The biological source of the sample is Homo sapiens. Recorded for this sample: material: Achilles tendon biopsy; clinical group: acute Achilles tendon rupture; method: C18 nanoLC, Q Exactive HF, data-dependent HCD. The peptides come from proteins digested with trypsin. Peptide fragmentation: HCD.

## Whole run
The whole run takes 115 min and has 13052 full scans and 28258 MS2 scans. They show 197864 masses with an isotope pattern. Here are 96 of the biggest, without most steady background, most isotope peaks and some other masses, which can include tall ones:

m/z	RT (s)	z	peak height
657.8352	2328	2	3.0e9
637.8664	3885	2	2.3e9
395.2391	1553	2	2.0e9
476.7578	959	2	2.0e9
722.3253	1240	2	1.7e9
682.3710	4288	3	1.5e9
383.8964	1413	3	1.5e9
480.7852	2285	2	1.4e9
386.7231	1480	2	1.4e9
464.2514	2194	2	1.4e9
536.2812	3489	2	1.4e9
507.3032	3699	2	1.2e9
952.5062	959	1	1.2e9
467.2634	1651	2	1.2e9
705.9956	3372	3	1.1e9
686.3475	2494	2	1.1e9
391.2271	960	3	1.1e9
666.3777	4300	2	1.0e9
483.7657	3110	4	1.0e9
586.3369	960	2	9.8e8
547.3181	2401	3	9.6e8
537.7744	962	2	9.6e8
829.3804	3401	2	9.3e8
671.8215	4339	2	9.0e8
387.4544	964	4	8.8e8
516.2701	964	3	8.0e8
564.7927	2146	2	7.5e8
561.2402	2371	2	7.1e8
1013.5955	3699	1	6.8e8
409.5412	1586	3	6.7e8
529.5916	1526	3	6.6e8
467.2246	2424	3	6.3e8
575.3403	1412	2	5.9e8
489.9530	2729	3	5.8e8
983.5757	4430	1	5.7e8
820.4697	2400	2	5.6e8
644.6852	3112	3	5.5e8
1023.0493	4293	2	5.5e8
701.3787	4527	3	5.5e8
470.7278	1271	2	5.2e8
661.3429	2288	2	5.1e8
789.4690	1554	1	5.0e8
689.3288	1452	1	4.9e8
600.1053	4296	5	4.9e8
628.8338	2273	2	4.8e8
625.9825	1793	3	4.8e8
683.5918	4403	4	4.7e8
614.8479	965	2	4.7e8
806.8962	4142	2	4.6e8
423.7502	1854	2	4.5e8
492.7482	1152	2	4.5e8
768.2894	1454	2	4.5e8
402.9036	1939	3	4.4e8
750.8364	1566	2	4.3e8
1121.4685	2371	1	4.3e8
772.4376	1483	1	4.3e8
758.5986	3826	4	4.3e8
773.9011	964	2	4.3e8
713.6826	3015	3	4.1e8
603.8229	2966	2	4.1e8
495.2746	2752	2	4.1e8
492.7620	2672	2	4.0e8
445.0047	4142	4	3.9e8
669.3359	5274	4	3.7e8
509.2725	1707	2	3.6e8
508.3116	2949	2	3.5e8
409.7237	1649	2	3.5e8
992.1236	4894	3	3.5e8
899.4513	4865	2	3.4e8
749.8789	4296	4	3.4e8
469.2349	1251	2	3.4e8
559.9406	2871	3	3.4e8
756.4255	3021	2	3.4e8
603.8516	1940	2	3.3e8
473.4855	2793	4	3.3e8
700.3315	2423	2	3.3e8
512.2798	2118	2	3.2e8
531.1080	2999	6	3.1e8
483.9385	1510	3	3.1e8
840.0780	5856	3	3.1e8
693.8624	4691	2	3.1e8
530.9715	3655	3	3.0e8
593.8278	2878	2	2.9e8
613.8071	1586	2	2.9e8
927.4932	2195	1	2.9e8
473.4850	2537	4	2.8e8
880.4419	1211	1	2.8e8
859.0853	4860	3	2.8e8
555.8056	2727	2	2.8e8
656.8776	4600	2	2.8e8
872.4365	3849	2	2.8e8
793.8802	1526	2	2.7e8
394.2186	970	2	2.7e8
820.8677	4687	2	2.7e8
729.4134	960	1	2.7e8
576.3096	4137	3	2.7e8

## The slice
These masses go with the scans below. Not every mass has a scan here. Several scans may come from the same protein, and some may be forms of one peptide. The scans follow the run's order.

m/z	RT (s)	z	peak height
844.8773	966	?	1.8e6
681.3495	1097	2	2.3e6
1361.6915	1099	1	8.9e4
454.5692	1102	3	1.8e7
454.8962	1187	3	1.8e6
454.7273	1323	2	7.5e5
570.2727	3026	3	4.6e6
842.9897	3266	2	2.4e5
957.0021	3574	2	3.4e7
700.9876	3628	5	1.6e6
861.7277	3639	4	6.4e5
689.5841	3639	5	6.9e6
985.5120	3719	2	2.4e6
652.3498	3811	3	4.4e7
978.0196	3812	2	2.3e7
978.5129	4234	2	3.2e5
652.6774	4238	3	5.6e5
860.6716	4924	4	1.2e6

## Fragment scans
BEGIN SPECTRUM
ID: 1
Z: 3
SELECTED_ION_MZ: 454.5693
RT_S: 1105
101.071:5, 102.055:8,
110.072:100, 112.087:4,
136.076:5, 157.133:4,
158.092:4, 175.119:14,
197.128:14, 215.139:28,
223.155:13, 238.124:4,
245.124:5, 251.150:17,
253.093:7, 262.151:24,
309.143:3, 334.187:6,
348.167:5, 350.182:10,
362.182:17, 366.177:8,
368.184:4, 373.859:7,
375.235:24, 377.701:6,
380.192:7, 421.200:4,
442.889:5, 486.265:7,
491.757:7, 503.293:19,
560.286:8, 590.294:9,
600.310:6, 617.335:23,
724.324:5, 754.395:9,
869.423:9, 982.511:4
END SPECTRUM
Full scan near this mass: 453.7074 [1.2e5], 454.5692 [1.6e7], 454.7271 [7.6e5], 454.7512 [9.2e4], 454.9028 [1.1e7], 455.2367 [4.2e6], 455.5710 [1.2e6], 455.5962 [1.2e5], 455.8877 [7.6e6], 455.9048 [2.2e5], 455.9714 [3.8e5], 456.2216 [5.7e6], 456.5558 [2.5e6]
Explained peaks: 110.072 = imm. H, 215.139 = a2, 262.151 = y2, 375.235 = y3, 617.335 = y5, 503.293 = y4, 362.182 = b3-H2O, 251.150 = internal-LH, 175.119 = y1, 223.155 = internal-LH-CO, 869.423 = y7, 754.395 = y6, 590.294 = b5-H2O, 102.055 = a1, 560.286 = y9^2, 366.177 = internal-HLD, 253.093 = internal-DH, 491.757 = y8^2, 380.192 = b3, 373.859 = y9^3, 486.265 = y4-NH3, 600.310 = y5-NH3, 377.701 = y6^2, 245.124 = y2-NH3, 101.071 = imm. Q, 421.200 = b7-H2O^2, 158.092 = y1-NH3, 112.087 = imm. R-NH3, 982.511 = y8
Proposed peptides:
* ELHLDHNQISR, probability 99%

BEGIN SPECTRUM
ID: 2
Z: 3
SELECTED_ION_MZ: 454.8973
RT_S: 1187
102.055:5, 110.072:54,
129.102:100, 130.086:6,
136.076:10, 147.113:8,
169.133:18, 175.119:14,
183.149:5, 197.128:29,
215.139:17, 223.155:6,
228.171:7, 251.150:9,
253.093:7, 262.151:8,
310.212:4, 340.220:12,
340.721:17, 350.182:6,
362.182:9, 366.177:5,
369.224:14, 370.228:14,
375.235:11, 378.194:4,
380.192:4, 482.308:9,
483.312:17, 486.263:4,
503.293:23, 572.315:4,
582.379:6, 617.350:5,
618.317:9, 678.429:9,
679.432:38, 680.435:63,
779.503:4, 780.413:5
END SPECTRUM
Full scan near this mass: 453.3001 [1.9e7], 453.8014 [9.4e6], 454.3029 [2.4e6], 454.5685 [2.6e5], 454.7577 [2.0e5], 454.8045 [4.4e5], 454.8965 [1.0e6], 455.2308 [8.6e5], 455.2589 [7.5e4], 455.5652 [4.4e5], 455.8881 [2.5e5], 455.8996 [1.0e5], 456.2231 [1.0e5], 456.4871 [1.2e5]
Relative to scan 1, this peptide measures about 0.98 Da heavier. Shared peaks include scan 1's b3, y1, y2, y3 and y4. Shifted by that mass, divided by the ion's charge: scan 1's y5 to 618.317, y6^2 to 378.194.
Explained peaks: 110.072 = imm. H, 503.293 = y4, 215.139 = a2, 175.119 = y1, 375.235 = y3, 618.317 = y5, 362.182 = b3-H2O, 262.151 = y2, 102.055 = a1, 366.177 = internal-HLD, 380.192 = b3, 486.263 = y4-NH3, 378.194 = y6^2
Proposed peptides:
* ELHLDHN(+0.98)QISR, probability 99%

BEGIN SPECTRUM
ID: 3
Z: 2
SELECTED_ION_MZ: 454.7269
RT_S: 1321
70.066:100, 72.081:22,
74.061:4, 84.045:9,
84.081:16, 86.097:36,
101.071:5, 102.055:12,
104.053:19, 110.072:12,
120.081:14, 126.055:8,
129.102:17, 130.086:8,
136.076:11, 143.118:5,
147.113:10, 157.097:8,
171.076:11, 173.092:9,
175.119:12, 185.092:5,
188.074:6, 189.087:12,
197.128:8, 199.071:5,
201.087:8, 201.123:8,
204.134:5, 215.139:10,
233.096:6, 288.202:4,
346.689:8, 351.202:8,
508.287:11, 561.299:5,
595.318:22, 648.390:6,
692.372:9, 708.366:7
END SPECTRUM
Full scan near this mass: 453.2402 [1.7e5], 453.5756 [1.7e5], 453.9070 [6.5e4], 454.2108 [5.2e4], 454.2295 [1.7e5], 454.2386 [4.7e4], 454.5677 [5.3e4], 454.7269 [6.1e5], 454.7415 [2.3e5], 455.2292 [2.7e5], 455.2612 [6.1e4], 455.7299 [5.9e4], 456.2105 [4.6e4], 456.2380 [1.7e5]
Explained peaks: 70.066 = imm. P, 86.097 = imm. L/I, 595.318 = y5, 189.087 = a2, 175.119 = y1, 102.055 = a1, 136.076 = imm. Y, 508.287 = y4, 692.372 = y6, 84.045 = imm. E-H2O, 346.689 = y6^2, 157.097 = internal-SP-CO, 185.092 = internal-SP, 199.071 = b2-H2O, 288.202 = y2
Proposed peptides:
* ESPSGYLR, probability 99%

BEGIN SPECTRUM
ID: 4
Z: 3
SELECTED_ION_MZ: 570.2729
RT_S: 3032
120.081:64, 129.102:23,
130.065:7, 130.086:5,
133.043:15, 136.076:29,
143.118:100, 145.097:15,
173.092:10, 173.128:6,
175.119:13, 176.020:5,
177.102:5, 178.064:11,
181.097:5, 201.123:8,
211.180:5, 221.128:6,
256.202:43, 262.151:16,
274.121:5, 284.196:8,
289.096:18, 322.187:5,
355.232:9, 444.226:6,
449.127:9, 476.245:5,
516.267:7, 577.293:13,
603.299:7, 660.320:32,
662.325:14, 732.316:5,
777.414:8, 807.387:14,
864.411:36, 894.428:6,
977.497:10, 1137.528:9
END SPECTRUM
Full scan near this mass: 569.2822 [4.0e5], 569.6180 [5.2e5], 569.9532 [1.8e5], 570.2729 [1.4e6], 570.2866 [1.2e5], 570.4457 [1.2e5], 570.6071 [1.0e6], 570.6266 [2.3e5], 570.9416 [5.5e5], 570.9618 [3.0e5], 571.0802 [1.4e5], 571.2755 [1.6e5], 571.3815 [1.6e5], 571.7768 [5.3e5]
Explained peaks: 143.118 = a1, 120.081 = imm. F, 256.202 = a2, 864.411 = y8, 660.320 = y6, 289.096 = internal-C(+57.02)Q, 133.043 = imm. C(cam), 807.387 = y7, 175.119 = y1, 977.497 = y9, 1137.528 = y10, 449.127 = internal-C(+57.02)QC(+57.02), 284.196 = b2, 516.267 = y4, 603.299 = y5, 444.226 = b3, 732.316 = b5, 322.187 = y2, 274.121 = internal-LC(+57.02)
Proposed peptides:
* (+57.02)-LLC(+57.02)QC(+57.02)LGFGSGHFR, probability 70%

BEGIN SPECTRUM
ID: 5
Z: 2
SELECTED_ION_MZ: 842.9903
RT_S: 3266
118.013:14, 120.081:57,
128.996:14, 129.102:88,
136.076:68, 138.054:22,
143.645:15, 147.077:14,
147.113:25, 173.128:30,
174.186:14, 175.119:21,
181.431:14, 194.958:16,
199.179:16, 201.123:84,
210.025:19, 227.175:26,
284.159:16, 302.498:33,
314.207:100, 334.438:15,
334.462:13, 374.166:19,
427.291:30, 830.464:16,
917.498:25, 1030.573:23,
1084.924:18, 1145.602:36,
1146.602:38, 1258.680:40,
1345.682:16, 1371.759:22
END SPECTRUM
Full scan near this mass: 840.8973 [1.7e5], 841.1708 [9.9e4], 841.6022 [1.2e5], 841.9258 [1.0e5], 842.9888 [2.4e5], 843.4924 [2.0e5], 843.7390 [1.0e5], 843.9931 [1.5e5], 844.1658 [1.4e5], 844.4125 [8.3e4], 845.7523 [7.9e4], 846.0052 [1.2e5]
Explained peaks: 314.207 = b3, 129.102 = y1-H2O, 201.123 = b2, 136.076 = imm. Y, 1258.680 = y10, 1146.602 = y9 iso1, 1145.602 = y9, 173.128 = a2, 427.291 = b4, 227.175 = internal-LI, 917.498 = y7, 147.113 = y1, 1030.573 = y8, 1371.759 = y11, 830.464 = y6, 199.179 = internal-LI-CO
Proposed peptides:
* SLILLDLSYNHLRK, probability 99%

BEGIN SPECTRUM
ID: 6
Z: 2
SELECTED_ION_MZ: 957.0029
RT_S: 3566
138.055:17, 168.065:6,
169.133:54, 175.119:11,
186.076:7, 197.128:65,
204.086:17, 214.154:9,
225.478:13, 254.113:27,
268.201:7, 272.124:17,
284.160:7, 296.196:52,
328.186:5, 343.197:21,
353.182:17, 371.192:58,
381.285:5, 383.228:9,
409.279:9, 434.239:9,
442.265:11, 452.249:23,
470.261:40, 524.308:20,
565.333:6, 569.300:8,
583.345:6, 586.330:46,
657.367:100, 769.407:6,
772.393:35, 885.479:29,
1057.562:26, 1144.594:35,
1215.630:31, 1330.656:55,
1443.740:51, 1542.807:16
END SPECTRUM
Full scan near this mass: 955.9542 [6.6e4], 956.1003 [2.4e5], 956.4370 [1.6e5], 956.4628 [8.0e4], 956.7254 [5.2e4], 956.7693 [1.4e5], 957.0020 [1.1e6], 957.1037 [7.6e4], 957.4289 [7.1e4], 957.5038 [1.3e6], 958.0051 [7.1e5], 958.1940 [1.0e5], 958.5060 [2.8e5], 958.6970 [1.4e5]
Explained peaks: 657.367 = y6, 197.128 = internal-PV, 371.192 = b4, 1330.656 = y13, 169.133 = internal-PV-CO, 296.196 = internal-PVV, 1443.740 = y14, 586.330 = y5, 470.261 = b5, 1144.594 = y11, 772.393 = y7, 1215.630 = y12, 885.479 = y8, 254.113 = b3-H2O, 1057.562 = y10, 452.249 = b5-H2O, 343.197 = a4, 524.308 = internal-PVVID, 353.182 = b4-H2O, 272.124 = b3, 1542.807 = y15, 175.119 = y1, 442.265 = a5, 409.279 = internal-PVVI, 383.228 = internal-SPVV, 569.300 = y5-NH3, 284.160 = internal-SPV, 769.407 = b8, 583.345 = b6, 565.333 = b6-H2O, 328.186 = internal-VID
Proposed peptides:
* SSPVVIDASTAIDAPSNLR, probability 99%

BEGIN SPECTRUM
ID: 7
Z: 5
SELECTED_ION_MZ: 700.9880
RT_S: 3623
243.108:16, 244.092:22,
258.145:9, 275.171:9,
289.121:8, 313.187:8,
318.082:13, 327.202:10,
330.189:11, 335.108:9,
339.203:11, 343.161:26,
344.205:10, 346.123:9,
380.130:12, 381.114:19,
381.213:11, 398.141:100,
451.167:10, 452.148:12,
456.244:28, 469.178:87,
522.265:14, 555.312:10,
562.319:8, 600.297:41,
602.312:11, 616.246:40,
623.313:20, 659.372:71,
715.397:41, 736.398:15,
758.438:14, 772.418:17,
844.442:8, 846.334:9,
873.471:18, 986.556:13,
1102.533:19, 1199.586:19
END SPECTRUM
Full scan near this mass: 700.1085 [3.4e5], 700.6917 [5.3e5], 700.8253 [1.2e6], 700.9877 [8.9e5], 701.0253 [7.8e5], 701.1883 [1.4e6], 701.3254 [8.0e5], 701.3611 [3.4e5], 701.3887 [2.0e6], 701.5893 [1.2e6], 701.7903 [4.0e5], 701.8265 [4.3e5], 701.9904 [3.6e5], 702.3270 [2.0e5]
Explained peaks: 659.372 = y6, 715.397 = b6, 456.244 = b4-NH3, 873.471 = y8, 758.438 = y7, 986.556 = y9, 339.203 = internal-LPQ, 602.312 = b5, 330.189 = y6^2, 275.171 = y2, 258.145 = y2-NH3, 346.123 = internal-TDE, 562.319 = y5
Proposed peptides:
* KKTDELPQLVTLPHPNLH(+57.02)GPEILDVPSTVQK, probability 15%
* KKTDELPQLVTLPH(+57.02)PNLHGPEILDVPSTVQK, probability 15%

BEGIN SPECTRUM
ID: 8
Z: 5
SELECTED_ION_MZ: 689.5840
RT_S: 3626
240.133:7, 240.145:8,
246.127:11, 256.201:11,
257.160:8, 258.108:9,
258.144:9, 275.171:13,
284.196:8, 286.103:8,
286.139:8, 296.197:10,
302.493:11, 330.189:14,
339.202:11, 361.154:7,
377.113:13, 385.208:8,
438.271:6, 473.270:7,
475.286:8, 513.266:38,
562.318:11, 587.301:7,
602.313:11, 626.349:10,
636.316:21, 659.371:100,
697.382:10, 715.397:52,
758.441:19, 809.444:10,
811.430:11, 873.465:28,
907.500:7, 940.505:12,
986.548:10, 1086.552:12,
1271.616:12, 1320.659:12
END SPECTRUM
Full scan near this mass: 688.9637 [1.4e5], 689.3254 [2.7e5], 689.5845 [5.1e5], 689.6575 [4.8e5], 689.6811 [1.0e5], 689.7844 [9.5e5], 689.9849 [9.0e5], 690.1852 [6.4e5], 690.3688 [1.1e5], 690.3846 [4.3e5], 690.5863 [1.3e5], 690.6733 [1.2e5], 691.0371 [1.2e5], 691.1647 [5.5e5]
Explained peaks: 659.371 = y6, 715.397 = b6, 513.266 = internal-PSTVQ, 873.465 = y8, 758.441 = y7, 330.189 = y6^2, 275.171 = y2, 940.505 = b8, 562.318 = y5, 339.202 = internal-LPQ, 602.313 = b5, 986.548 = y9, 697.382 = b6-H2O, 258.144 = y2-NH3, 286.139 = internal-PST, 475.286 = y4, 257.160 = y2-H2O, 385.208 = internal-VPST, 473.270 = b4, 438.271 = internal-PQLV
Proposed peptides:
* KKTDELPQLVTLPHPNLHGPEILDVPSTVQK, probability 90%

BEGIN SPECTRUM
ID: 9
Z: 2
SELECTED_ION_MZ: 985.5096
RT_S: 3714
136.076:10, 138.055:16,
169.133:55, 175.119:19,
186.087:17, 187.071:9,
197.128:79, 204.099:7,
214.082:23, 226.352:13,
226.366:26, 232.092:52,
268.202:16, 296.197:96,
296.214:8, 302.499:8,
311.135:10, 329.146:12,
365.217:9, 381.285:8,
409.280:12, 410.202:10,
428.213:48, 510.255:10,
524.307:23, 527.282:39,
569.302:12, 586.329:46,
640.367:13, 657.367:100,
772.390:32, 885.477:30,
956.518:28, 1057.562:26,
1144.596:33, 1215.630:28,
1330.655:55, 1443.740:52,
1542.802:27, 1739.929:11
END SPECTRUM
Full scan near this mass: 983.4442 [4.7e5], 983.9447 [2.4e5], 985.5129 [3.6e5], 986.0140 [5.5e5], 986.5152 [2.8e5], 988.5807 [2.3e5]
Against scan 6, this peptide measures about 57.01 Da heavier. The peaks in common include that scan's y7, y8, y10, y11, y12, y13, y14 and y15. Shifted by that mass: scan 6's b3 to 329.146, b4 to 428.213, b5 to 527.282, b6 to 640.367.
Explained peaks: 657.367 = y6, 296.197 = internal-PVV, 197.128 = internal-PV, 1330.655 = y13, 169.133 = internal-PV-CO, 232.092 = b2, 1443.740 = y14, 428.213 = b4, 586.329 = y5, 527.282 = b5, 1144.596 = y11, 772.390 = y7, 885.477 = y8, 1215.630 = y12, 956.518 = y9, 1542.802 = y15, 1057.562 = y10, 214.082 = b2-H2O, 524.307 = internal-PVVID, 175.119 = y1, 640.367 = b6, 329.146 = b3, 409.280 = internal-PVVI, 569.302 = y5-NH3, 410.202 = b4-H2O, 311.135 = b3-H2O, 187.071 = internal-DA, 204.099 = a2
Proposed peptides:
* (+57.02)-SSPVVIDASTAIDAPSNLR, probability 75%

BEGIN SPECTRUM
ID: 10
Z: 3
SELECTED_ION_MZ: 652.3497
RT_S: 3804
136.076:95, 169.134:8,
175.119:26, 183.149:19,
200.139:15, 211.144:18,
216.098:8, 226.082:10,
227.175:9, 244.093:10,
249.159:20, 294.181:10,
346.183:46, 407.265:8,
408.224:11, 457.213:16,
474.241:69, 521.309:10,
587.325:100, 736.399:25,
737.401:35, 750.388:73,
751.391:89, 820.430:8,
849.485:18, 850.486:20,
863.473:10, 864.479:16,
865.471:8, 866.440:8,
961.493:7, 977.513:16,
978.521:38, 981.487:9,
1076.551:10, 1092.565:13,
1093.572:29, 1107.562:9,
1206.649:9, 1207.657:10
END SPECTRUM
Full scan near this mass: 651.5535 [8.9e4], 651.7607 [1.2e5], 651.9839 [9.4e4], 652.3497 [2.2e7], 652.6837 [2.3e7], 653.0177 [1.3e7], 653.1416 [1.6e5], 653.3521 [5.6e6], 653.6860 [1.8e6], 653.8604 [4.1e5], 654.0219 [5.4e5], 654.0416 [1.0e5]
Explained peaks: 587.325 = y5, 136.076 = imm. Y, 750.388 = y6, 474.241 = y4, 346.183 = y3, 978.521 = b9, 175.119 = y1, 736.399 = b7, 183.149 = a2, 211.144 = b2, 849.485 = b8, 977.513 = y8, 457.213 = y4-NH3, 1092.565 = b10, 408.224 = internal-PPVN, 863.473 = y7, 226.082 = internal-EN-H2O, 294.181 = internal-PPV, 521.309 = b5, 244.093 = internal-EN, 216.098 = internal-NT, 407.265 = b4, 961.493 = b9-NH3
Proposed peptides:
* IPPVNTNLENLYLQGNR, probability 99%

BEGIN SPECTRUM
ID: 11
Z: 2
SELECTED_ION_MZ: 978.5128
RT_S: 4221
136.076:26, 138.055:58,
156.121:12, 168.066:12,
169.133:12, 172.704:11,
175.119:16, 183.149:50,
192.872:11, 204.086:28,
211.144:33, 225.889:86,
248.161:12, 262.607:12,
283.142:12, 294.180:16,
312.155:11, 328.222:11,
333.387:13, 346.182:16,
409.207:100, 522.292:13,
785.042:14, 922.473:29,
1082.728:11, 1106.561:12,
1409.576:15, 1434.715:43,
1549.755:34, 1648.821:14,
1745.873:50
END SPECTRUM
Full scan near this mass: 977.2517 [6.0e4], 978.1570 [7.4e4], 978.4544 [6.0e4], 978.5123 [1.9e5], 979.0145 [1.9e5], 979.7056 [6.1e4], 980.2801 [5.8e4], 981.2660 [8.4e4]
Compared with scan 10, the neutral mass is about 0.98 Da heavier. The peaks in common include scan 10's b2, y1 and y3. Moved by the same mass: that scan's b5 to 522.292.
Explained peaks: 409.207 = internal-PPVN(+0.98), 1745.873 = y15, 183.149 = a2, 1434.715 = y12, 1549.755 = y13, 211.144 = b2, 136.076 = imm. Y, 175.119 = y1, 346.182 = y3, 294.180 = internal-PPV, 1648.821 = y14, 522.292 = b5, 1106.561 = y9, 312.155 = internal-PVN(+0.98)
Proposed peptides:
* IPPVN(+0.98)TNLENLYLQGNR, probability 90%

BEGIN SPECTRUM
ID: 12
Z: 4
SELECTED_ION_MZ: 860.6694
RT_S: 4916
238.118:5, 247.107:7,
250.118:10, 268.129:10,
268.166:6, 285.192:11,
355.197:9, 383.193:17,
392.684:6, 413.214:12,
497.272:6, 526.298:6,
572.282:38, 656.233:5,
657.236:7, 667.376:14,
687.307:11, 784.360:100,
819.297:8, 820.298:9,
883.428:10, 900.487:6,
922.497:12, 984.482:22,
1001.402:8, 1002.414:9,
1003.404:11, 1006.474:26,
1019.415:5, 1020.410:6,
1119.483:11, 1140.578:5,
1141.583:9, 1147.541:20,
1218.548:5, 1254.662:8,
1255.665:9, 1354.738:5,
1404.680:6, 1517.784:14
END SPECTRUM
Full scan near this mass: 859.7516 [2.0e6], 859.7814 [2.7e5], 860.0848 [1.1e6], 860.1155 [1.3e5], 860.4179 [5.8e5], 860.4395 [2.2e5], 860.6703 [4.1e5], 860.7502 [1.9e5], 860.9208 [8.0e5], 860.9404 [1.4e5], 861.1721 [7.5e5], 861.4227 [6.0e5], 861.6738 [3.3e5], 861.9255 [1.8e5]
Explained peaks: 784.360 = y6, 572.282 = y4, 984.482 = y8, 1147.541 = y9, 383.193 = internal-PDGL, 667.376 = b6, 922.497 = b9, 687.307 = y5, 285.192 = b2, 883.428 = y7, 355.197 = internal-GLPS, 392.684 = y6^2, 497.272 = b4, 268.166 = b2-NH3
Proposed peptides:
* (+57.02)-KVPDGLPSALEQLYMEHNNVYTVPDSYFR, probability 35%

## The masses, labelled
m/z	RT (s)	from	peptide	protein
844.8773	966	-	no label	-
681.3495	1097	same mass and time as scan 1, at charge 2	ELHLDHNQISR	FMOD
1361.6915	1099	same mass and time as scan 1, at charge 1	ELHLDHNQISR	FMOD
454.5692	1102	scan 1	ELHLDHNQISR	FMOD
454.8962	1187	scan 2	ELHLDHN(+0.98)QISR	FMOD
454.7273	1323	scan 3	ESPSGYLR	MYOC
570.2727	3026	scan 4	(+57.02)-LLC(+57.02)QC(+57.02)LGFGSGHFR (uncertain)	FN1, if the peptide is right
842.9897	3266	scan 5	SLILLDLSYNHLRK	FMOD
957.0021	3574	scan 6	SSPVVIDASTAIDAPSNLR	FN1
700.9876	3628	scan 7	KKTDELPQLVTLPHPNLH(+57.02)GPEILDVPSTVQK (only a guess)	FN1, if the peptide is right
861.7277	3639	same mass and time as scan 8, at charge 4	KKTDELPQLVTLPHPNLHGPEILDVPSTVQK	FN1
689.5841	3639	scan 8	KKTDELPQLVTLPHPNLHGPEILDVPSTVQK	FN1
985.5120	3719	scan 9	(+57.02)-SSPVVIDASTAIDAPSNLR (uncertain)	FN1, if the peptide is right
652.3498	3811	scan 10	IPPVNTNLENLYLQGNR	FMOD
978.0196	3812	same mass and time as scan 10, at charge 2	IPPVNTNLENLYLQGNR	FMOD
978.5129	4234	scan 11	IPPVN(+0.98)TNLENLYLQGNR	FMOD
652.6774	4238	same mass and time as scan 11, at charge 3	IPPVN(+0.98)TNLENLYLQGNR	FMOD
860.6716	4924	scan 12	(+57.02)-KVPDGLPSALEQLYMEHNNVYTVPDSYFR (only a guess)	FMOD, if the peptide is right

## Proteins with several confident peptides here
- Scans 1, 2, 5, 10 and 11: 3 peptides of Fibromodulin (FMOD, Q06828). These scans cover residues 180-190, 224-237 and 308-324 of its 376 residues. Scan 12 may belong here too.
- Scans 6 and 8: 2 peptides of Fibronectin (FN1, P02751). These scans cover residues 1983-2001 and 2080-2110 of its 2477 residues. Scans 4, 7 and 9 may belong here too.